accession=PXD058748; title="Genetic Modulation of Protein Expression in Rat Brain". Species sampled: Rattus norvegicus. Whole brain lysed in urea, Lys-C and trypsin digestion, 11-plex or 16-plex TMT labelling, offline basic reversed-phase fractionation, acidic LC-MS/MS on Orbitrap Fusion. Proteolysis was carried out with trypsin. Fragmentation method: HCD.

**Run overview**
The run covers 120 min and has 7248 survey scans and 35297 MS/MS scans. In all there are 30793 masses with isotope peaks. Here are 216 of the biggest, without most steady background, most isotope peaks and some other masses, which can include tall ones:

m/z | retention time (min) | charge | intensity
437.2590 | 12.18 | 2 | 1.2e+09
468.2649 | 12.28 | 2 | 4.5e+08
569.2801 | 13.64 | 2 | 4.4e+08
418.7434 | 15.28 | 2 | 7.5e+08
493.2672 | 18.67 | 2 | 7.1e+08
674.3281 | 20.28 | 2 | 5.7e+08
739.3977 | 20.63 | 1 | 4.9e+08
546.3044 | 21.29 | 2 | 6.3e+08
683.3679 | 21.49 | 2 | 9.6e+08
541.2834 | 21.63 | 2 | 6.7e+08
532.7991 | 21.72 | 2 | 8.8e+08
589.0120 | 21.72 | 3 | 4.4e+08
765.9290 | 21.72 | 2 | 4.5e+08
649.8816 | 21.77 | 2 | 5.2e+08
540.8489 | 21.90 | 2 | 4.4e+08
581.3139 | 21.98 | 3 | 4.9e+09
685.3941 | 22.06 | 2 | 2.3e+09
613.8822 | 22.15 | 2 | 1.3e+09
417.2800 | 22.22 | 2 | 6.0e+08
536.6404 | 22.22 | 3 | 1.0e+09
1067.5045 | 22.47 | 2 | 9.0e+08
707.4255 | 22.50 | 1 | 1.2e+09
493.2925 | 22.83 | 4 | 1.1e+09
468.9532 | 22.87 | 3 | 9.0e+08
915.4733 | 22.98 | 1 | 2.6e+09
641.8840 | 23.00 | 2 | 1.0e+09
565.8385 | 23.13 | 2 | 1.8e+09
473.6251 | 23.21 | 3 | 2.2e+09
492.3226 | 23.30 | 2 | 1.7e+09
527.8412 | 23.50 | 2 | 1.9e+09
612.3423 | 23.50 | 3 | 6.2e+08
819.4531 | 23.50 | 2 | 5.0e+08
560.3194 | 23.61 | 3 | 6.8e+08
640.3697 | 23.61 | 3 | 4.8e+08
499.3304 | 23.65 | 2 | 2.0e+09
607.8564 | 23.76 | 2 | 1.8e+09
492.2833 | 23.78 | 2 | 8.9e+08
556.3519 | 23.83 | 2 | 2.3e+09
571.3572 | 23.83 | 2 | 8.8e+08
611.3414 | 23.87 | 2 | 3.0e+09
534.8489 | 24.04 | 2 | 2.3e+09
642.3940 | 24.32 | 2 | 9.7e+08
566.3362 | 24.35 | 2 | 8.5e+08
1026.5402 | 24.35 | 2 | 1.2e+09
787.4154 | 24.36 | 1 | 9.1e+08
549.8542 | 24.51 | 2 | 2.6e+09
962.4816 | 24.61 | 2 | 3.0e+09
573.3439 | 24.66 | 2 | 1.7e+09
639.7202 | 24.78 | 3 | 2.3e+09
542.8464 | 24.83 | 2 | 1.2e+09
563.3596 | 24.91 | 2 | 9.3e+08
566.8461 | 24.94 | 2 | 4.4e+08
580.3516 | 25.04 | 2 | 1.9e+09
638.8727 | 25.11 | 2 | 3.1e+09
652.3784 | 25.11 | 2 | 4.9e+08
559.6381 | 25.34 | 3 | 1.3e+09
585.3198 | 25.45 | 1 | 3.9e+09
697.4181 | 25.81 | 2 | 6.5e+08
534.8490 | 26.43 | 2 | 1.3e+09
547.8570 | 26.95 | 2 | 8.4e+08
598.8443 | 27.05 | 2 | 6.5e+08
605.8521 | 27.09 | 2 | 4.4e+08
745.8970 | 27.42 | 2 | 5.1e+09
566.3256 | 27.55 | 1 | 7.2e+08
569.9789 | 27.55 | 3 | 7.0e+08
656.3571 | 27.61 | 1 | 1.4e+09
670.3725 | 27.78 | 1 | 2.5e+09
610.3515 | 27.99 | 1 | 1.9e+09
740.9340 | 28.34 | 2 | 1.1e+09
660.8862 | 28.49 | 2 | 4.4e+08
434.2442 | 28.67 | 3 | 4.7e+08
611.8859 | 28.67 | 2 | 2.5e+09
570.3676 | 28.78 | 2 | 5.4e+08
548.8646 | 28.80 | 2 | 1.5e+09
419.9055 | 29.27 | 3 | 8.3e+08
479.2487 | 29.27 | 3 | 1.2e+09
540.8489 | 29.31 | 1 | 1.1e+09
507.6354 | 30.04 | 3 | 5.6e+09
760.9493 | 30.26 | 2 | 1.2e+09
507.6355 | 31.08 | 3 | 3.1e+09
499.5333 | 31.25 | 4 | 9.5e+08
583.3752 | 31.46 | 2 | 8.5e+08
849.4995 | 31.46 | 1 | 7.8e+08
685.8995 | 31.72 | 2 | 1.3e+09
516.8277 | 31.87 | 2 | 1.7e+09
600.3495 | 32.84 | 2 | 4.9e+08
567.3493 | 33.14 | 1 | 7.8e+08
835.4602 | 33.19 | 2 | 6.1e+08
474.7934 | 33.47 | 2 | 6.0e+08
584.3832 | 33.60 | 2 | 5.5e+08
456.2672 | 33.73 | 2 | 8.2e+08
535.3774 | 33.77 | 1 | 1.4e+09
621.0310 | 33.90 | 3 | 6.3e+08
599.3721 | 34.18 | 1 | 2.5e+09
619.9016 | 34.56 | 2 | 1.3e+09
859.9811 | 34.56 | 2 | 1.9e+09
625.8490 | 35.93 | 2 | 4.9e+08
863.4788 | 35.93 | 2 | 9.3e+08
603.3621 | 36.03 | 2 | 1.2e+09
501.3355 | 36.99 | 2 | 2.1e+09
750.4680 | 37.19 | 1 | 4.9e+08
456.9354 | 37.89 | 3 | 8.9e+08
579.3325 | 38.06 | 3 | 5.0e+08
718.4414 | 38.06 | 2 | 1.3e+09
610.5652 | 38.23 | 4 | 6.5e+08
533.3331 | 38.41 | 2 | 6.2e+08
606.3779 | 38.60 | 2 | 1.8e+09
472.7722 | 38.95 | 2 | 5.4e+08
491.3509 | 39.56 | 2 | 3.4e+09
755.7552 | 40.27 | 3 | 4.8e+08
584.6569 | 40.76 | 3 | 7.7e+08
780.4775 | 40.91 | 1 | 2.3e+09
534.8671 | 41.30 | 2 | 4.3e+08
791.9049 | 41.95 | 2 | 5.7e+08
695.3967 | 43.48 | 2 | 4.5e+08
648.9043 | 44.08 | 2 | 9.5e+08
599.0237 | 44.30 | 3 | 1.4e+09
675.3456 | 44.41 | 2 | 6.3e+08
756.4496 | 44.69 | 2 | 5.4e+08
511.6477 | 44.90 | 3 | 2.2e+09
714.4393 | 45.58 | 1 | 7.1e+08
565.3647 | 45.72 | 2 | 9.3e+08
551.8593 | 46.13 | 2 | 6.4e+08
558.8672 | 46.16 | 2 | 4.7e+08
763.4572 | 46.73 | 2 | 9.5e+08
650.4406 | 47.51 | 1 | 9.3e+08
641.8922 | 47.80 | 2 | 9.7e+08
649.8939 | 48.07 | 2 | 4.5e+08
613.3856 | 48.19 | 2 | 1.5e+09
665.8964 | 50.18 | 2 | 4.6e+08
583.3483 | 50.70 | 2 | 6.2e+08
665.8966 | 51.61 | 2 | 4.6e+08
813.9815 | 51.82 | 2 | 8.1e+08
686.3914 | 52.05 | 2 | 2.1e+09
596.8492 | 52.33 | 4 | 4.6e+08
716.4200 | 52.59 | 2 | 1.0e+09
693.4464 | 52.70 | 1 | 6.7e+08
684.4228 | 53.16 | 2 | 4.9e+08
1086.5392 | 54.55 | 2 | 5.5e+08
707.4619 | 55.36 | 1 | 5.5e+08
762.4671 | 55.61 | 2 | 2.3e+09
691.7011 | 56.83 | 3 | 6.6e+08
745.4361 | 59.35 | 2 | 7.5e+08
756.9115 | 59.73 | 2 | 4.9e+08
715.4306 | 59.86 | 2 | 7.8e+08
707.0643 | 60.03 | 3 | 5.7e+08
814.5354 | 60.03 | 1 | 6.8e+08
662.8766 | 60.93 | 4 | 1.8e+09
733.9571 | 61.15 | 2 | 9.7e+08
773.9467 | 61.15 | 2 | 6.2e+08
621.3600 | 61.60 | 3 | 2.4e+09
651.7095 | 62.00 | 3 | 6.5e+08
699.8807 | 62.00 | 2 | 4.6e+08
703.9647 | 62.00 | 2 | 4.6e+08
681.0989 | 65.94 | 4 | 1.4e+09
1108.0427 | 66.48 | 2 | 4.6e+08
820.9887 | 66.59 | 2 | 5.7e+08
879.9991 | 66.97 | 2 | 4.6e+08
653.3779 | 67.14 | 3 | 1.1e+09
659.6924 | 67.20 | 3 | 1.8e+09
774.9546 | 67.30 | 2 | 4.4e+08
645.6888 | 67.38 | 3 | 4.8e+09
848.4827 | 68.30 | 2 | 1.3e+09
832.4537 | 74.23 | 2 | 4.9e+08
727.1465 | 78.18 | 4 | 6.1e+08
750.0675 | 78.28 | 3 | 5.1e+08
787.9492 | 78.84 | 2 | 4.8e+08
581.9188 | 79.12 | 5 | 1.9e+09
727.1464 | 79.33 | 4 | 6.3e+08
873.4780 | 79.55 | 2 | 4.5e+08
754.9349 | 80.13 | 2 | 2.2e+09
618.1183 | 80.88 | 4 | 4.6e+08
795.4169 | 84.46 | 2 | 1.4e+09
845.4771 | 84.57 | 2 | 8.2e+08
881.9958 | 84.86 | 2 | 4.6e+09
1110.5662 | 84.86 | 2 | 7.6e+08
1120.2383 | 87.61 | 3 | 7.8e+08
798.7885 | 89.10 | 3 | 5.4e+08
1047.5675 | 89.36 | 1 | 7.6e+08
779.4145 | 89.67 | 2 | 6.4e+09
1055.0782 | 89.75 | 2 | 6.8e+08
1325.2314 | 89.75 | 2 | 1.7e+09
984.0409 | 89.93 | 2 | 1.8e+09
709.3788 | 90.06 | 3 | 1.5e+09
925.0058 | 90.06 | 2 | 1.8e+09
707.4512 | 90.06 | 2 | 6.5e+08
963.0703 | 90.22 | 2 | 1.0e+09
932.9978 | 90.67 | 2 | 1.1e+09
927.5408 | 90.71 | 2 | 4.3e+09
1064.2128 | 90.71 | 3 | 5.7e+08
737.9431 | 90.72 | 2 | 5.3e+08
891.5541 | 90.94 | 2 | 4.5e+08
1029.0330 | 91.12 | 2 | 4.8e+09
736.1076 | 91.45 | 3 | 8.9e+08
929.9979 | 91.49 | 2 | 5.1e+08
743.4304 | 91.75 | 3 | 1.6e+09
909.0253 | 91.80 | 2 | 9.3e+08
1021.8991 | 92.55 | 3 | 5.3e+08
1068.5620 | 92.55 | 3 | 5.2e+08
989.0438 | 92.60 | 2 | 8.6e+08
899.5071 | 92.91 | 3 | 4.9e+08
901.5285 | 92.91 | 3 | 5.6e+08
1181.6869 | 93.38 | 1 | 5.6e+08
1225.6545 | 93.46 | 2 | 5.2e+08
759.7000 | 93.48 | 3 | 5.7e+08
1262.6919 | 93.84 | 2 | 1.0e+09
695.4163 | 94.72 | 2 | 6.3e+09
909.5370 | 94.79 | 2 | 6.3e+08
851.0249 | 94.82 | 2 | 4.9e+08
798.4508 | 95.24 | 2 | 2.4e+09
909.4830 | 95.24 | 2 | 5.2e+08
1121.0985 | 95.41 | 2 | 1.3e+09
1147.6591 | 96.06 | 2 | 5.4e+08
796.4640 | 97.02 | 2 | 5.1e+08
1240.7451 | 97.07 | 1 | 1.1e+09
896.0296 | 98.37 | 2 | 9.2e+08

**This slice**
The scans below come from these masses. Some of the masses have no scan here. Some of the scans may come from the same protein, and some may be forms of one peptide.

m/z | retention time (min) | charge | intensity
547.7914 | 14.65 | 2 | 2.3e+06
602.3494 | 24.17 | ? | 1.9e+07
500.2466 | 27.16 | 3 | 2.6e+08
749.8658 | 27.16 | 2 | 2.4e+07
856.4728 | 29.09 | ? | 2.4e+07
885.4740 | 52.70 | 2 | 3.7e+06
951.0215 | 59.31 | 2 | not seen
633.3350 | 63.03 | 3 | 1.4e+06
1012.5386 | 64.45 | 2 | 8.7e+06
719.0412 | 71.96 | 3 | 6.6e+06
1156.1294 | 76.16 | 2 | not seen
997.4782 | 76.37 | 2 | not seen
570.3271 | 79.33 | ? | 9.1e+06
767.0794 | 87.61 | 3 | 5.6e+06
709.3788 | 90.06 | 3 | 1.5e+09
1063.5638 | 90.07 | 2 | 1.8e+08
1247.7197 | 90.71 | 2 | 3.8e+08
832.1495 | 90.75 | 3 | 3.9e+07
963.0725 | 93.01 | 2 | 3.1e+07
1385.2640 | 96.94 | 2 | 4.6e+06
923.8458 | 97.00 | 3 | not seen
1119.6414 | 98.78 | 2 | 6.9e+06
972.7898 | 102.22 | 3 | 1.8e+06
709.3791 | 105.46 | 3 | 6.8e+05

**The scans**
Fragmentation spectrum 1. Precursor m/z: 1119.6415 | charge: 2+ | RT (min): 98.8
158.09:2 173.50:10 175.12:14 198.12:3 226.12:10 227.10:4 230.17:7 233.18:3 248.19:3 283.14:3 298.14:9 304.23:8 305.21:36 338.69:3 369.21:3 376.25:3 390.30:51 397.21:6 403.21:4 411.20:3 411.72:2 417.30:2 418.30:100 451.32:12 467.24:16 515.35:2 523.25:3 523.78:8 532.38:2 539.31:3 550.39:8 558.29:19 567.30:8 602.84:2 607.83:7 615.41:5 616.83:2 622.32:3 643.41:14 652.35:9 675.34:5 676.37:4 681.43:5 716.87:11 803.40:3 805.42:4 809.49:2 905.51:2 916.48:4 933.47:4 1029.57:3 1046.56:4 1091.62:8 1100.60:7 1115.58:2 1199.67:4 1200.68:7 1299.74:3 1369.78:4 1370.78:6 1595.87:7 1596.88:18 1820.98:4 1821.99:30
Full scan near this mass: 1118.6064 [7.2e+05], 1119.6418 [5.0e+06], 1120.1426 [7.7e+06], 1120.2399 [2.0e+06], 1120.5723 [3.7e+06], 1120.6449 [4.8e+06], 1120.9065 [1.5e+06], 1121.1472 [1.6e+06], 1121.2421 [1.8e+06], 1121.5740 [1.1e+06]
Peak labels: 418.30 -> b1; 390.30 -> a1; 305.21 -> whole tag; 643.41 -> b3; 175.12 -> y1; 226.12 -> PQ internal; 298.14 -> PEA internal; 1100.60 -> y10; 1595.87 -> y15; 397.21 -> PEAV internal; 1370.78 -> y13 isotope; 675.34 -> y6; 615.41 -> a3; 1820.98 -> y17; 916.48 -> y8; 1199.67 -> y11; 227.10 -> PE internal; 1369.78 -> y13; 803.40 -> y7; 523.25 -> PQPEA internal; 1029.57 -> y9; 622.32 -> PQPEAV internal; 198.12 -> PQ-CO internal; 515.35 -> b2; 158.09 -> y1-NH3
Top hit: (+304.21)-LPQPEAVVALLQGVQTDR 99%
Likely also present: (+304.21)-AYHEQLSVAEITNAC(+57.02)FEPANQMVK(+304.21)/3 at m/z 1120.24, with 451.32 -> y1; 539.31 -> b2; 550.39 -> y2; 676.37 -> b3; 681.43 -> y3; 805.42 -> b4; 809.49 -> y4; 933.47 -> b5; 1046.56 -> b6; 1091.62 -> y7

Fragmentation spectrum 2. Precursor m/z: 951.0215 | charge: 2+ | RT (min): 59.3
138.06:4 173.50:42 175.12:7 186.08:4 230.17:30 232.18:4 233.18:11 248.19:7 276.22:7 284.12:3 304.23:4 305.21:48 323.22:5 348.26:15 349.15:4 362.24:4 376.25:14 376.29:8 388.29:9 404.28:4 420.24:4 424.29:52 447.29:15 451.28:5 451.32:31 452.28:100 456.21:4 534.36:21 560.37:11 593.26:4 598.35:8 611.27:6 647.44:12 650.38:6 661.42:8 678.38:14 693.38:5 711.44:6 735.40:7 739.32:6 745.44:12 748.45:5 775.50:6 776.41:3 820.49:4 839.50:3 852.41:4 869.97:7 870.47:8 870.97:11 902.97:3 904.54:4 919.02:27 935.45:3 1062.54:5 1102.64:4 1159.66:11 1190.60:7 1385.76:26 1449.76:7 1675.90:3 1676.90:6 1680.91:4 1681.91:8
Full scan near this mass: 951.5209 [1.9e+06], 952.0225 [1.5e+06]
Peak labels: 452.28 -> b1; 424.29 -> a1; 305.21 -> whole tag; 451.32 -> y1; 919.02 -> prec-CH4SO++; 1385.76 -> y10-CH4SO; 534.36 -> y2-CH4SO; 678.38 -> b3; 647.44 -> y3-CH4SO; 1159.66 -> y8-CH4SO; 598.35 -> y2; 1449.76 -> y10; 1190.60 -> b8; 735.40 -> b4; 775.50 -> y4-CH4SO; 611.27 -> PEGPTE internal; 650.38 -> a3; 711.44 -> y3; 1062.54 -> b7; 1102.64 -> y7-CH4SO; 456.21 -> PTEQ internal; 904.54 -> y5-CH4SO; 284.12 -> PEG internal; 839.50 -> y4
Top hit: (+304.21)-FPEGPTEQLM(+15.99)K(+304.21) 99%

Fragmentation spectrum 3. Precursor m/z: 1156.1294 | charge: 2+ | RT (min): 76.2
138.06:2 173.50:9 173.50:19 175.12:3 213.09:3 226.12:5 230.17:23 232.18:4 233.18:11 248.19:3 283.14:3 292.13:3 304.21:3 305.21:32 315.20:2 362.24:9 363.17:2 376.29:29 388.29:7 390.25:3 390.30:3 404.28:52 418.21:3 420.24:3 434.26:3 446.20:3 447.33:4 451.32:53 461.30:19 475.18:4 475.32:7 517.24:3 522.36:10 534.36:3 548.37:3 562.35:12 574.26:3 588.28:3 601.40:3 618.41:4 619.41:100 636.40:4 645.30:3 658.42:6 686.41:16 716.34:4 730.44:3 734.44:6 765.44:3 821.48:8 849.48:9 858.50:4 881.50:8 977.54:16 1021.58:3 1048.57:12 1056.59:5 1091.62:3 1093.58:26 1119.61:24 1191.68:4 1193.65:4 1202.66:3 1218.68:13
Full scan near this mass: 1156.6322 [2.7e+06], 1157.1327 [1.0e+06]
Peak labels: 619.41 -> y3; 451.32 -> y1; 404.28 -> b1; 305.21 -> whole tag; 376.29 -> a1; 1093.58 -> y7; 1119.61 -> b8; 461.30 -> b2; 977.54 -> b6; 686.41 -> b4; 1218.68 -> b9; 1048.57 -> b7; 522.36 -> y2; 849.48 -> b5; 881.50 -> y5; 821.48 -> a5; 734.44 -> y4; 658.42 -> a4; 226.12 -> PQ internal; 475.18 -> PDFD internal; 283.14 -> GPQ internal; 601.40 -> y3-H2O; 588.28 -> PQYQA internal; 1091.62 -> a8; 517.24 -> PQYQ internal; 446.20 -> GPQY internal; 292.13 -> QY internal; 213.09 -> PD internal; 363.17 -> YQA internal
Top hit: (+304.21)-VGPQYQAAVPDFDPAK(+304.21) 99%

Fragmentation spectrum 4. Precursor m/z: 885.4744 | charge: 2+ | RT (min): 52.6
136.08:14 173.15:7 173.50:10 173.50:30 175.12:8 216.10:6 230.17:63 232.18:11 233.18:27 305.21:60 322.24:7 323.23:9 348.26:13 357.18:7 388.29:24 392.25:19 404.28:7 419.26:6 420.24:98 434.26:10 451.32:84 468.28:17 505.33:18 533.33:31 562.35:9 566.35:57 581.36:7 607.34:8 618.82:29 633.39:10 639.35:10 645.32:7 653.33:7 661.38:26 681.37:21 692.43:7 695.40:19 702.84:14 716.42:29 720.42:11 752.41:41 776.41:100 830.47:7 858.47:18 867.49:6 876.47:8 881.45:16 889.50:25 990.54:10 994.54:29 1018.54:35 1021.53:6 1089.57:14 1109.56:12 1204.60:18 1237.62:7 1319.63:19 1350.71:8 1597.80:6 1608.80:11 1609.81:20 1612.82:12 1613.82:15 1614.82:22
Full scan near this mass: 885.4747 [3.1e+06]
Peak labels: 776.41 -> b4; 420.24 -> b1; 451.32 -> y1; 305.21 -> whole tag; 566.35 -> y2; 752.41 -> y4; 1018.54 -> b6; 533.33 -> b2; 994.54 -> y6; 661.38 -> b3; 889.50 -> b5; 681.37 -> y3; 392.25 -> a1; 1319.63 -> b9; 505.33 -> a2; 1204.60 -> b8; 881.45 -> y5; 1089.57 -> b7; 1109.56 -> y7; 633.39 -> a3; 990.54 -> a6; 1350.71 -> y9; 876.47 -> prec-H2O++; 1237.62 -> y8; 357.18 -> LQD internal
Top hit: (+304.21)-DLQDLEADDK(+304.21) 99%

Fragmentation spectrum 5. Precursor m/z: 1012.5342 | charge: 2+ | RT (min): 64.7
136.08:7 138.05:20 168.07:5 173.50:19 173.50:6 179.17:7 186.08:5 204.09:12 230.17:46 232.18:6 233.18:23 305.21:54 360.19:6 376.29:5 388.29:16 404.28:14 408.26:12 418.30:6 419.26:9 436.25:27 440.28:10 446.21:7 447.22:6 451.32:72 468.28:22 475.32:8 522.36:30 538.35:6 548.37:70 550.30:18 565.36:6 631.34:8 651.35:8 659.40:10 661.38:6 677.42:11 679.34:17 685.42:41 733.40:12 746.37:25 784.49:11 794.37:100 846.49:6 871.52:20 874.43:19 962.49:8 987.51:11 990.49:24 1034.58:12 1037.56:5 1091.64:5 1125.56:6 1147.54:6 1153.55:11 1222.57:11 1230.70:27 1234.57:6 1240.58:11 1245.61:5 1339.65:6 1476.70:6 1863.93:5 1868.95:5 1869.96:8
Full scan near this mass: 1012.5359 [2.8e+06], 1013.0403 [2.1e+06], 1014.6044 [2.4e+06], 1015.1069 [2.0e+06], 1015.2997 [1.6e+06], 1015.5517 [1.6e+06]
Peak labels: 451.32 -> y1; 548.37 -> y2; 305.21 -> whole tag; 746.37 -> b3; 468.28 -> b1; 874.43 -> b4; 677.42 -> y3; 987.51 -> b5; 440.28 -> a1; 659.40 -> y3-H2O; 631.34 -> b2; 136.08 -> imm(Y); 1147.54 -> b6; 1476.70 -> b9; 1234.57 -> b7; 1037.56 -> y6
Top hit: (+304.21)-YYDQIC(+57.02)SIEPK(+304.21) 99%

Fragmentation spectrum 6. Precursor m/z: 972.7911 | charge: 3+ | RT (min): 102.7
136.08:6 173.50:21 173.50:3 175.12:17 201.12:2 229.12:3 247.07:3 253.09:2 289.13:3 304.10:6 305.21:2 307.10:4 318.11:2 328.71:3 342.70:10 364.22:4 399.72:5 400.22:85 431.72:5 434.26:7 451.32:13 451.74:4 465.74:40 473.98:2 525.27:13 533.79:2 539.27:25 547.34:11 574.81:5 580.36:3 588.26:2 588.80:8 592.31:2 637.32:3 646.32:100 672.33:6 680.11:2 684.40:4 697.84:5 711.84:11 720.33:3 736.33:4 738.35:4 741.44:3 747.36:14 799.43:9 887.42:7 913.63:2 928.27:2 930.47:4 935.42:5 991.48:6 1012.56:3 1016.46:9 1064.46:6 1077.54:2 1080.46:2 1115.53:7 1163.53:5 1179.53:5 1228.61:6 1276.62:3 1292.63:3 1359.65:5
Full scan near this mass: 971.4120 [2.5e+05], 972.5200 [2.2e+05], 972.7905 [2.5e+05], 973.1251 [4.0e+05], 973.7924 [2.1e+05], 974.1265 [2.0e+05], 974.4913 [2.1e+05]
Peak labels: 646.32 -> b8++; 400.22 -> b4++; 465.74 -> b5++; 539.27 -> b6++; 175.12 -> y1; 747.36 -> b10++; 547.34 -> b2; 711.84 -> b9++; 342.70 -> b3++; 799.43 -> b4; 588.80 -> b7++; 434.26 -> b1; 991.48 -> b14++; 1064.46 -> y9; 935.42 -> y8; 1163.53 -> y10; 1359.65 -> y12-CH4SO; 738.35 -> b10-H2O++; 930.47 -> b5; 684.40 -> b3; 1276.62 -> y11; 637.32 -> b8-H2O++; 247.07 -> DM internal; 720.33 -> y6; 229.12 -> VE internal; 1077.54 -> b6; 305.21 -> whole tag; 201.12 -> VE-CO internal; 318.11 -> DMA internal; 253.09 -> HD internal
Top hit: (+304.21)-ELHDMFVDMAM(+15.99)LVESQGEMIDR 99%

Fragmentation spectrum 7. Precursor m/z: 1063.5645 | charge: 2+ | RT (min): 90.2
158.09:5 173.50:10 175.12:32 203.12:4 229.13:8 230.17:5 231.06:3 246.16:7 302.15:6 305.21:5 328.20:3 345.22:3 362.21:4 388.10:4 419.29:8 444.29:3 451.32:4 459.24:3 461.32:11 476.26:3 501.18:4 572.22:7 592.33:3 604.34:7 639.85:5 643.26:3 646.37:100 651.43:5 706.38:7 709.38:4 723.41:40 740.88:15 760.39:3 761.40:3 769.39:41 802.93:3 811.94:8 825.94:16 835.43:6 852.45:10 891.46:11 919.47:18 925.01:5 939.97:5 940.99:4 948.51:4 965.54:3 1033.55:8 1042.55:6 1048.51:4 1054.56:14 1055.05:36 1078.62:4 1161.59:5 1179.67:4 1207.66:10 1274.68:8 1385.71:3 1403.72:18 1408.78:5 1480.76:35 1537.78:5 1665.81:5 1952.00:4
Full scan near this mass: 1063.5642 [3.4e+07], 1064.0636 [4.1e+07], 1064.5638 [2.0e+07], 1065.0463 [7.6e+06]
Peak labels: 646.37 -> y6; 769.39 -> b11++; 723.41 -> b3; 1055.05 -> prec-NH3++; 1480.76 -> b10; 175.12 -> y1; 1403.72 -> y13; 919.47 -> y9; 825.94 -> b12++; 740.88 -> b10++; 1054.56 -> prec-H2O++; 891.46 -> b13++; 461.32 -> b1; 852.45 -> b4; 1207.66 -> b7; 1274.68 -> y12; 229.13 -> y2-NH3; 706.38 -> b3-NH3; 246.16 -> y2; 835.43 -> b4-NH3; 302.15 -> GIM internal; 1665.81 -> y15; 639.85 -> b8++; 158.09 -> y1-NH3; 1161.59 -> y11; 305.21 -> whole tag; 1537.78 -> b11; 1078.62 -> b6; 948.51 -> b5-NH3; 1048.51 -> y10; 940.99 -> b14++; 1952.00 -> b15; 1179.67 -> a7; 345.22 -> y3; 459.24 -> y4-NH3; 476.26 -> y4; 328.20 -> y3-NH3; 1385.71 -> y13-H2O; 965.54 -> b5; 761.40 -> y7; 760.39 -> b11-H2O++
Top hit: (+304.21)-RFDEILEASDGIMVAR 99%

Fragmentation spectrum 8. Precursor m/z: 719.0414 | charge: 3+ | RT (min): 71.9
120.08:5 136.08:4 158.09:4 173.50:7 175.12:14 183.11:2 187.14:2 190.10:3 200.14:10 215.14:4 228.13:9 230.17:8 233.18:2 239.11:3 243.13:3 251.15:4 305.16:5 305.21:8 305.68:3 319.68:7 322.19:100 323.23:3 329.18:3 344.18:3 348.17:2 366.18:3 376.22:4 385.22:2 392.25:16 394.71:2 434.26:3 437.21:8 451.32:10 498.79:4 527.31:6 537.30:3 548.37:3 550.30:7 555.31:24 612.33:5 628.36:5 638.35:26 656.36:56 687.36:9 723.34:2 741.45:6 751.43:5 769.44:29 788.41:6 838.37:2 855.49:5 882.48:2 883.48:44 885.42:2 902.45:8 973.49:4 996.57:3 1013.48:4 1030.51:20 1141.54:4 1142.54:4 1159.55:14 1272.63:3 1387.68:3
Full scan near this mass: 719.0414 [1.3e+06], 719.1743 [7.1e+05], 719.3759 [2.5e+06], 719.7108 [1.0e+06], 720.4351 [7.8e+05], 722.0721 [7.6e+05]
Peak labels: 322.19 -> y2; 656.36 -> b3; 883.48 -> b5; 769.44 -> b4; 638.35 -> b3-H2O; 555.31 -> b2; 1030.51 -> y9; 392.25 -> b1; 175.12 -> y1; 1159.55 -> y10; 200.14 -> LN-CO internal; 687.36 -> y5; 228.13 -> LN internal; 437.21 -> y3; 902.45 -> y7; 305.21 -> whole tag; 550.30 -> y4; 741.45 -> a4; 527.31 -> a2; 788.41 -> y6; 751.43 -> b4-H2O; 628.36 -> a3; 855.49 -> a5; 305.16 -> y2-NH3; 120.08 -> imm(F); 136.08 -> imm(Y); 1142.54 -> y10-H2O isotope; 973.49 -> y8; 1013.48 -> y9-NH3; 251.15 -> HL internal; 1141.54 -> y10-H2O; 158.09 -> y1-NH3; 215.14 -> TL internal; 996.57 -> b6; 366.18 -> HLD internal; 239.11 -> TH internal; 344.18 -> y5++; 1272.63 -> y11; 537.30 -> b2-H2O; 243.13 -> IE internal; 329.18 -> TLN internal; 394.71 -> y6++; 187.14 -> TL-CO internal; 885.42 -> y7-NH3
Top hit: (+304.21)-SYTLNIEGANTHLDFR 99%

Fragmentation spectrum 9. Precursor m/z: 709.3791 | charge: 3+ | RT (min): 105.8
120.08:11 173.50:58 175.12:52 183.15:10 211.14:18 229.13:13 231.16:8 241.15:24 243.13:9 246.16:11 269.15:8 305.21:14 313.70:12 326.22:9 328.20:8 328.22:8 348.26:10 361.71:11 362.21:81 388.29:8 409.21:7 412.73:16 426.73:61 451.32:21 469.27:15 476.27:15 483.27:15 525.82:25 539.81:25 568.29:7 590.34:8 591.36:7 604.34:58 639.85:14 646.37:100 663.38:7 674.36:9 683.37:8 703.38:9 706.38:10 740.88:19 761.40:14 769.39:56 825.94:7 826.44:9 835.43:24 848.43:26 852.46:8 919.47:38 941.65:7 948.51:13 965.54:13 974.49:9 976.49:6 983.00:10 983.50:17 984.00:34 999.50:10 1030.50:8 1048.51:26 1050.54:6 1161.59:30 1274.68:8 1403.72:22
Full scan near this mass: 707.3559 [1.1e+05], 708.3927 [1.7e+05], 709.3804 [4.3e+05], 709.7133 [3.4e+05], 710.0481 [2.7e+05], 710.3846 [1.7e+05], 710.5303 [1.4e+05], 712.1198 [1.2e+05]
The same neutral mass as scan 7, at another charge, but 16 min later. The peaks in common include scan 7's y4, y6, y7, y9, y10, y11, y12 and y13.
Peak labels: 646.37 -> y6; 362.21 -> b3++; 426.73 -> b4++; 604.34 -> b7++; 769.39 -> b11++; 175.12 -> y1; 919.47 -> y9; 1161.59 -> y11; 1048.51 -> y10; 848.43 -> y8; 539.81 -> b6++; 835.43 -> b4-NH3; 1403.72 -> y13; 740.88 -> b10++; 483.27 -> b5++; 476.27 -> y4; 305.21 -> whole tag; 639.85 -> b8++; 761.40 -> y7; 948.51 -> b5-NH3; 229.13 -> y2-NH3; 965.54 -> b5; 246.16 -> y2; 120.08 -> imm(F); 706.38 -> b3-NH3; 674.36 -> b9-H2O++; 703.38 -> prec-H2O+++; 243.13 -> EI internal; 826.44 -> b12++ isotope; 683.37 -> b9++; 328.20 -> y3-NH3; 852.46 -> b4; 1030.50 -> y10-H2O; 1274.68 -> y12; 231.16 -> b1++; 825.94 -> b12++; 591.36 -> b2-NH3
Top hit: (+304.21)-RFDEILEASDGIMVAR 99%

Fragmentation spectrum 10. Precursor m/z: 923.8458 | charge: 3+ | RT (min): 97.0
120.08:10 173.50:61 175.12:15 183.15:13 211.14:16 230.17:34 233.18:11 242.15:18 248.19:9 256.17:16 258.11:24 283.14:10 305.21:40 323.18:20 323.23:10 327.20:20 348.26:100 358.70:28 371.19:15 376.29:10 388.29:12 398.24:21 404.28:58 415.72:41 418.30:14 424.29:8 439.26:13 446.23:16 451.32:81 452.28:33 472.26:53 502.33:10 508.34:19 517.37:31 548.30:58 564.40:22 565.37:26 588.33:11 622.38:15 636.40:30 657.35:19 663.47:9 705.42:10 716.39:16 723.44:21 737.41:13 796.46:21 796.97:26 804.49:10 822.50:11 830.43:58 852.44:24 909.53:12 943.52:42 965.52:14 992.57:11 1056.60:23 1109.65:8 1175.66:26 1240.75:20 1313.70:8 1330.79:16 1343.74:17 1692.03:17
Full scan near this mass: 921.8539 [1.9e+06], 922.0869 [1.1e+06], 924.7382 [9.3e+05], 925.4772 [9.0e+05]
Peak labels: 451.32 -> y1; 548.30 -> b2; 830.43 -> b5; 943.52 -> b6; 305.21 -> whole tag; 1175.66 -> y8; 852.44 -> y5; 1056.60 -> b7; 508.34 -> y2; 1343.74 -> y10; 716.39 -> b4; 371.19 -> LQE internal; 622.38 -> y3; 965.52 -> y6; 439.26 -> PLLD internal; 737.41 -> y4; 588.33 -> y8++; 283.14 -> NPA internal; 1313.70 -> b9
Top hit: (+304.21)-ENPANILQELPAPLLDDNGK(+304.21) 99%

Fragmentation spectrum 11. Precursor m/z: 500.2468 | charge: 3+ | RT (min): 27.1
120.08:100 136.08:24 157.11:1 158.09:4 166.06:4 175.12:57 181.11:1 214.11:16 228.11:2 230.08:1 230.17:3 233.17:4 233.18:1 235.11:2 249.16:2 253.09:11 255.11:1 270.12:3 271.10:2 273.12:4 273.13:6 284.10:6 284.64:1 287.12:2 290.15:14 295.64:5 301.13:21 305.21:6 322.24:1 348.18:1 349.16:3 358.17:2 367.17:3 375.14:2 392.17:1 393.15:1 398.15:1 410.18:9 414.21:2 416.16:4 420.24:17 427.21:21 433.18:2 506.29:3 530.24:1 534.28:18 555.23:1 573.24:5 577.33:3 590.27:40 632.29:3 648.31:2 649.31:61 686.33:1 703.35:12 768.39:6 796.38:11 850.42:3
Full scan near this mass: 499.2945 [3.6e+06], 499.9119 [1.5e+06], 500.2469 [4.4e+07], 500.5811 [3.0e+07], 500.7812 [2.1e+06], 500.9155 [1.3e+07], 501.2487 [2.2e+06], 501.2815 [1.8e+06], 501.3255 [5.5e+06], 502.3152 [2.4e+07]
Peak labels: 120.08 -> imm(F); 649.31 -> b3; 175.12 -> y1; 590.27 -> y4; 136.08 -> imm(Y); 301.13 -> YH internal; 427.21 -> y3; 534.28 -> b2; 420.24 -> b1; 214.11 -> y3++; 290.15 -> y2; 703.35 -> y5; 796.38 -> b4; 253.09 -> HD internal; 410.18 -> y3-NH3; 305.21 -> whole tag; 273.13 -> YH-CO internal; 768.39 -> a4; 295.64 -> y4++; 573.24 -> y4-NH3; 158.09 -> y1-NH3; 416.16 -> YHD internal; 273.12 -> y2-NH3; 632.29 -> b3-NH3; 506.29 -> a2; 850.42 -> y6; 414.21 -> IYH internal; 287.12 -> y4-NH3++; 230.08 -> ND internal; 157.11 -> y1-H2O; 686.33 -> y5-NH3
Top hit: (+304.21)-DNDFIYHDR 99%

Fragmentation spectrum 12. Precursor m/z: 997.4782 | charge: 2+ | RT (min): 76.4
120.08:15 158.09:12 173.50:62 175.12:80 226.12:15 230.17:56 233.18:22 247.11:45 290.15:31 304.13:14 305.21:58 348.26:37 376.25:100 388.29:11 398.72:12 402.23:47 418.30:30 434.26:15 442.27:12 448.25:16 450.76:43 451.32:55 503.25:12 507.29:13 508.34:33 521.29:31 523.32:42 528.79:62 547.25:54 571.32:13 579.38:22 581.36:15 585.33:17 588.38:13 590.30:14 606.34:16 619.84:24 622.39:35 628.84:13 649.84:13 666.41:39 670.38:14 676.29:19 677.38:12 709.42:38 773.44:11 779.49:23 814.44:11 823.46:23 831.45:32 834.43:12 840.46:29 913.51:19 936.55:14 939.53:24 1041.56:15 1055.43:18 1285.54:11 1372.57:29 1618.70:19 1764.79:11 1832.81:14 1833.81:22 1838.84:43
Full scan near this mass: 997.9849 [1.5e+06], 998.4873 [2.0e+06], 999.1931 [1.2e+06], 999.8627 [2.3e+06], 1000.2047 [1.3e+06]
Peak labels: 376.25 -> b1; 175.12 -> y1; 305.21 -> whole tag; 547.25 -> y5; 523.32 -> b2; 709.42 -> b4; 348.26 -> a1; 622.39 -> b3; 290.15 -> y2; 840.46 -> b5; 1372.57 -> y12; 939.53 -> b6; 676.29 -> y6; 1618.70 -> y14; 1055.43 -> y9; 120.08 -> imm(F); 158.09 -> y1-NH3; 1285.54 -> y11
Top hit: (+304.21)-AFVSMVYSEEGAEDR 99%

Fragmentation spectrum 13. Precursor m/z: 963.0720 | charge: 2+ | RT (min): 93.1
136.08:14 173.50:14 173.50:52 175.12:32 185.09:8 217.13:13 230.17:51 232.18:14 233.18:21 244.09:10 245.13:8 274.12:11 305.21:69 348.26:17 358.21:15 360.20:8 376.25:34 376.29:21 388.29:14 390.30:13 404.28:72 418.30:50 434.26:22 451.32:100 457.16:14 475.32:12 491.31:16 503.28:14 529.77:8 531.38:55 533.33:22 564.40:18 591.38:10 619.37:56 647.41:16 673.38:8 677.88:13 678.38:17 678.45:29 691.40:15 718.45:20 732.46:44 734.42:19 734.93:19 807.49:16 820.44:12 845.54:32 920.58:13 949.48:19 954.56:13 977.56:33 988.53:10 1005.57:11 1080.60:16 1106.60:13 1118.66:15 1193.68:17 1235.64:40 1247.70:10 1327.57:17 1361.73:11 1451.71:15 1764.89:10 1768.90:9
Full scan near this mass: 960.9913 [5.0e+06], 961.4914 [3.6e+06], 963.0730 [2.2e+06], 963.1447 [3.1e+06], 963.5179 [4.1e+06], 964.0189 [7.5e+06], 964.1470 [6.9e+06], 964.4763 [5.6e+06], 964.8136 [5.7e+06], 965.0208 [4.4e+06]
Peak labels: 451.32 -> y1; 404.28 -> b1; 305.21 -> whole tag; 619.37 -> b3; 732.46 -> b4; 845.54 -> b5; 678.45 -> y3; 376.29 -> a1; 564.40 -> y2; 1193.68 -> y7; 807.49 -> y4; 1080.60 -> y6; 491.31 -> b2; 1118.66 -> b7; 954.56 -> prec-NH3++; 920.58 -> y5; 1005.57 -> b6; 1361.73 -> b9; 1247.70 -> b8; 591.38 -> a3
Top hit: (+304.21)-VSQLLC(+57.02)LENIK(+304.21) 99%
Likely also present: (+304.21)-AVTDEEPFLIFANR/2 at m/z 963.52, with 175.12 -> y1; 360.20 -> y3; 475.32 -> b2; 691.40 -> b4; 820.44 -> b5; 949.48 -> b6; 977.56 -> y8; 1106.60 -> y9; 1235.64 -> y10; 1451.71 -> y12

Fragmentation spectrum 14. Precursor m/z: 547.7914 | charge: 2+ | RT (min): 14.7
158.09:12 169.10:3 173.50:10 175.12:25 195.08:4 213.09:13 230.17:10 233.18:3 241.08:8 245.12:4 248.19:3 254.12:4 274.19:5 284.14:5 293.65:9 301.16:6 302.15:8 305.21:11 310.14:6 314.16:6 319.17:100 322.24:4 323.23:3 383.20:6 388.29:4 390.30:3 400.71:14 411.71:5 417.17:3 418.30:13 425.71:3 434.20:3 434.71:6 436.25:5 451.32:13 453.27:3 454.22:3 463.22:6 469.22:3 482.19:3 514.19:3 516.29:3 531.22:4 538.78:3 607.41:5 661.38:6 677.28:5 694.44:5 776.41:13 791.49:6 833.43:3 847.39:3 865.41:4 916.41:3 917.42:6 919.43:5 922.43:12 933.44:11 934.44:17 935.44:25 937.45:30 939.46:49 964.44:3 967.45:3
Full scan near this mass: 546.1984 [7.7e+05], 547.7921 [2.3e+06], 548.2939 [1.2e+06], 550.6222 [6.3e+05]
Peak labels: 319.17 -> y3; 175.12 -> y1; 418.30 -> b1; 776.41 -> b4; 158.09 -> y1-NH3; 305.21 -> whole tag; 302.15 -> y3-NH3; 661.38 -> b3; 301.16 -> y3-H2O; 677.28 -> y6; 531.22 -> y5-NH3; 245.12 -> y2-NH3; 390.30 -> a1; 417.17 -> y4-NH3; 833.43 -> b5; 538.78 -> prec-H2O++; 434.20 -> y4
Top hit: (+304.21)-LENDGSR 90%

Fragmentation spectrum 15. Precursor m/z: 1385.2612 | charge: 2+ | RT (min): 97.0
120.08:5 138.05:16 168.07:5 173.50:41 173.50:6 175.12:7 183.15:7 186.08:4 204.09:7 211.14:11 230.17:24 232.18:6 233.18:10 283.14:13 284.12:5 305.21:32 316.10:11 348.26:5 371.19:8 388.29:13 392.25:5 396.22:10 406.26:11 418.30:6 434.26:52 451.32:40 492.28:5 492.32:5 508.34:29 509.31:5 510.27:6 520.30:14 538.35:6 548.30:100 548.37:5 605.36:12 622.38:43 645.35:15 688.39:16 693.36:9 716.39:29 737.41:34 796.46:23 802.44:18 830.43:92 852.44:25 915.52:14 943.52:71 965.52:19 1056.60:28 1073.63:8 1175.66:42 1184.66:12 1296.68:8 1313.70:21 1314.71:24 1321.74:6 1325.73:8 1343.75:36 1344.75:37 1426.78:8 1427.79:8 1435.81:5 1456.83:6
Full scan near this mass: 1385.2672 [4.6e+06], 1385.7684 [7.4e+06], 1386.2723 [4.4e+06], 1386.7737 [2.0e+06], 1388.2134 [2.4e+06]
Same neutral mass as scan 10, in a different charge state and at about the same time. Shared peaks include that scan's y1, y2, y3, y4, y5, y6, y8 and y10.
Peak labels: 548.30 -> b2; 830.43 -> b5; 943.52 -> b6; 434.26 -> b1; 622.38 -> y3; 1175.66 -> y8; 451.32 -> y1; 1344.75 -> y10 isotope; 1343.75 -> y10; 737.41 -> y4; 305.21 -> whole tag; 508.34 -> y2; 716.39 -> b4; 1056.60 -> b7; 852.44 -> y5; 1314.71 -> b9 isotope; 1313.70 -> b9; 965.52 -> y6; 802.44 -> a5; 688.39 -> a4; 645.35 -> b3; 915.52 -> a6; 520.30 -> a2; 283.14 -> NPA internal; 1184.66 -> b8; 605.36 -> y3-NH3; 406.26 -> a1; 211.14 -> LP internal; 396.22 -> PANI internal; 1427.79 -> b10 isotope; 371.19 -> LQE internal; 1325.73 -> y10-H2O; 1296.68 -> b9-NH3; 1426.78 -> b10; 183.15 -> LP-CO internal; 1456.83 -> y11; 492.32 -> PAPLL internal; 509.31 -> PANIL internal
Top hit: (+304.21)-ENPANILQELPAPLLDDNGK(+304.21) 99%

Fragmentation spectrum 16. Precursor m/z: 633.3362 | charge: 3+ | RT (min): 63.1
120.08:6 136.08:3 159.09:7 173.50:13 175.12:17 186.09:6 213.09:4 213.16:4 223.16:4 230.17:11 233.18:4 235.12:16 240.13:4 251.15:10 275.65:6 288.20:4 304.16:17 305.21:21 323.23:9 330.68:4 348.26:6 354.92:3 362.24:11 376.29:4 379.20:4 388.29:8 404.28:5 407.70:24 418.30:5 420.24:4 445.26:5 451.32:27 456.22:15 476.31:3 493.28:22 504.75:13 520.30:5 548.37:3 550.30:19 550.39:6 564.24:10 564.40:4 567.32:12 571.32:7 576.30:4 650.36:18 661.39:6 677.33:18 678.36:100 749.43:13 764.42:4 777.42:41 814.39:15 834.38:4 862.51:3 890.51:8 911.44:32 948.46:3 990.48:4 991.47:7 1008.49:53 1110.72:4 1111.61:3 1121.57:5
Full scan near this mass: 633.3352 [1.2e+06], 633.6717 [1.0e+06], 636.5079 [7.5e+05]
Peak labels: 678.36 -> b4; 1008.49 -> y8; 777.42 -> b5; 911.44 -> y7; 407.70 -> y6++; 493.28 -> b2; 305.21 -> whole tag; 550.30 -> b3; 650.36 -> a4; 677.33 -> y5; 175.12 -> y1; 304.16 -> y2; 235.12 -> PH internal; 456.22 -> y7++; 814.39 -> y6; 504.75 -> y8++; 749.43 -> a5; 362.24 -> b1; 251.15 -> HL internal; 564.24 -> y4; 890.51 -> b6; 991.47 -> y8-NH3; 186.09 -> GQ internal; 445.26 -> LPPH internal; 1121.57 -> y9; 223.16 -> HL-CO internal; 576.30 -> PPHLM internal; 213.16 -> VL internal; 990.48 -> y8-H2O; 862.51 -> a6
Top hit: (+304.21)-GMGQVLPPHLMEER 99%

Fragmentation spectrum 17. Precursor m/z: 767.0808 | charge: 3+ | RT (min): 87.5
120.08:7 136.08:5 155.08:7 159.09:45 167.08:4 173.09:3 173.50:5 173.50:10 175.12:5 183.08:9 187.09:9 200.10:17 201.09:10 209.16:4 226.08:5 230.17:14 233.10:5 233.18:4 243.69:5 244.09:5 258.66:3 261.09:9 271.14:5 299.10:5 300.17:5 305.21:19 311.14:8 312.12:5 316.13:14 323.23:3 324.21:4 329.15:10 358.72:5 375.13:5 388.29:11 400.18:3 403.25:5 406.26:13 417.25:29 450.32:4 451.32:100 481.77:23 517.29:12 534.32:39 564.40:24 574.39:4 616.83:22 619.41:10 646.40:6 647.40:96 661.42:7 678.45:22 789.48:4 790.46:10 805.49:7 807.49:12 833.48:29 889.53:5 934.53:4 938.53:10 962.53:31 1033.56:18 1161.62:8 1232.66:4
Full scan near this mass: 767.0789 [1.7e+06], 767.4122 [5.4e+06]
Peak labels: 451.32 -> y1; 647.40 -> b3; 159.09 -> imm(W); 534.32 -> b2; 962.53 -> b5; 833.48 -> b4; 564.40 -> y2; 678.45 -> y3; 305.21 -> whole tag; 1033.56 -> b6; 200.10 -> AQ internal; 316.13 -> WE internal; 406.26 -> b1; 807.49 -> y4; 329.15 -> EAQ internal; 938.53 -> y5; 790.46 -> y4-NH3; 619.41 -> a3; 201.09 -> EA internal; 183.08 -> EA-H2O internal; 261.09 -> EM internal; 311.14 -> EAQ-H2O internal; 1161.62 -> b7; 661.42 -> y3-NH3; 805.49 -> a4; 233.10 -> EM-CO internal; 271.14 -> AQA internal; 375.13 -> MEN internal; 300.17 -> LW internal; 226.08 -> EN-H2O internal; 244.09 -> EN internal; 934.53 -> a5; 789.48 -> y4-H2O; 1232.66 -> b8; 400.18 -> EAQA internal; 173.09 -> EA-CO internal
Top hit: (+304.21)-TQLWEAQAEMENIK(+304.21) 99%

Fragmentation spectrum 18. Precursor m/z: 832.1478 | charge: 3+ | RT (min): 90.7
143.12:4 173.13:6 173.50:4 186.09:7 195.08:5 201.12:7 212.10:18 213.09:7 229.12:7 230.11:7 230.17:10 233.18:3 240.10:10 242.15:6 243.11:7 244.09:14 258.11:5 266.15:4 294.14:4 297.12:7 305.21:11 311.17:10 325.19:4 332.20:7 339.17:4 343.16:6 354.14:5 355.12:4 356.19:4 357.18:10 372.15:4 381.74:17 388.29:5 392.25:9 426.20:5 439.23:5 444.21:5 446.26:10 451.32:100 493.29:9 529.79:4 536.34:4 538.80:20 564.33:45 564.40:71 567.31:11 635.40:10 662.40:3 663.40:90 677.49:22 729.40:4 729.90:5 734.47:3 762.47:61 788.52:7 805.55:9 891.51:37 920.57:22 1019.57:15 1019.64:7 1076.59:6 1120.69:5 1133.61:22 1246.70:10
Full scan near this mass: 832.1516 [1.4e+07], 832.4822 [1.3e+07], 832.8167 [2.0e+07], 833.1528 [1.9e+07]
Peak labels: 451.32 -> y1; 663.40 -> b4; 564.40 -> y2; 762.47 -> b5; 564.33 -> b3; 891.51 -> b6; 677.49 -> y3; 1133.61 -> b9; 920.57 -> y5; 212.10 -> QT-H2O internal; 1019.57 -> b7; 244.09 -> DQ internal; 305.21 -> whole tag; 1246.70 -> b10; 357.18 -> VEQ internal; 240.10 -> EQ-H2O internal; 635.40 -> a4; 805.55 -> y4; 493.29 -> b2; 392.25 -> b1; 186.09 -> QG internal; 788.52 -> y4-NH3; 243.11 -> QGG internal; 230.11 -> QT internal; 201.12 -> TV internal; 1019.64 -> y6; 229.12 -> VE internal; 1076.59 -> b8; 173.13 -> TV-CO internal; 242.15 -> IQ internal; 343.16 -> VDQ internal; 1120.69 -> y7; 444.21 -> QTVD internal; 258.11 -> EQ internal; 372.15 -> EQGG internal; 356.19 -> QGGI internal; 536.34 -> a3; 339.17 -> VEQ-H2O internal; 734.47 -> a5
Top hit: (+304.21)-STAVVEQGGIQTVDQLIK(+304.21) 99%

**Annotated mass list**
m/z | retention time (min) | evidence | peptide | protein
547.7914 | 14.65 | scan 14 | (+304.21)-LENDGSR | Nup93
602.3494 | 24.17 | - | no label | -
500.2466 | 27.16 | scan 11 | (+304.21)-DNDFIYHDR | Pdcd6ip
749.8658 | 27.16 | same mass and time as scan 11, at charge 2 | (+304.21)-DNDFIYHDR | Pdcd6ip
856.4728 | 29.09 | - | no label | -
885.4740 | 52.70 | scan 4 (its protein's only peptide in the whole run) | (+304.21)-DLQDLEADDK(+304.21) | Usp53 (rests on one peptide)
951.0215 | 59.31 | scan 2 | (+304.21)-FPEGPTEQLM(+15.99)K(+304.21) | Ephx2
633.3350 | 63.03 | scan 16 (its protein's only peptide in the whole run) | (+304.21)-GMGQVLPPHLMEER | Ptk2 (rests on one peptide)
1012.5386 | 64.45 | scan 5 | (+304.21)-YYDQIC(+57.02)SIEPK(+304.21) | Pdcd6ip
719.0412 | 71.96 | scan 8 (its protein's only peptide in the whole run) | (+304.21)-SYTLNIEGANTHLDFR | Cdh18 (rests on one peptide)
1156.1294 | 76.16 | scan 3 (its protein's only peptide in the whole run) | (+304.21)-VGPQYQAAVPDFDPAK(+304.21) | REST corepressor 1 (Predicted), isoform CRA_b (A6KBP7) (rests on one peptide)
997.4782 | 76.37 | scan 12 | (+304.21)-AFVSMVYSEEGAEDR | Smc1a
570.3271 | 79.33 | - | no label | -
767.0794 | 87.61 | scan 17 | (+304.21)-TQLWEAQAEMENIK(+304.21) | Rabep1
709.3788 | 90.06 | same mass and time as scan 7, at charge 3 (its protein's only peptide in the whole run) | (+304.21)-RFDEILEASDGIMVAR | Pkm (rests on one peptide)
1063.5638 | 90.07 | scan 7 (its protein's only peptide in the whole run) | (+304.21)-RFDEILEASDGIMVAR | Pkm (rests on one peptide)
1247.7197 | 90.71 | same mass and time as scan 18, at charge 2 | (+304.21)-STAVVEQGGIQTVDQLIK(+304.21) | Pdcd6ip
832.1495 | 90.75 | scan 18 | (+304.21)-STAVVEQGGIQTVDQLIK(+304.21) | Pdcd6ip
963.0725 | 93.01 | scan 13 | (+304.21)-VSQLLC(+57.02)LENIK(+304.21) | Arl6
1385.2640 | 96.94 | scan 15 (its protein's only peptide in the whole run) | (+304.21)-ENPANILQELPAPLLDDNGK(+304.21) | Elp4 (rests on one peptide)
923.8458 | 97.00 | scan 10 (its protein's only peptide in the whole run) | (+304.21)-ENPANILQELPAPLLDDNGK(+304.21) | Elp4 (rests on one peptide)
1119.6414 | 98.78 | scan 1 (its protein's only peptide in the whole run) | (+304.21)-LPQPEAVVALLQGVQTDR | Scrib (rests on one peptide)
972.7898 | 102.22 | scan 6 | (+304.21)-ELHDMFVDMAM(+15.99)LVESQGEMIDR | Stx1b
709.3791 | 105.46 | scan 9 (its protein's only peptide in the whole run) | (+304.21)-RFDEILEASDGIMVAR | Pkm (rests on one peptide)

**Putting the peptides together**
- Scans 5, 11 and 18: 3 peptides of Programmed cell death 6-interacting protein (Pdcd6ip, Q9QZA2). These scans cover residues 71-81, 319-327 and 426-443 of its 873 residues.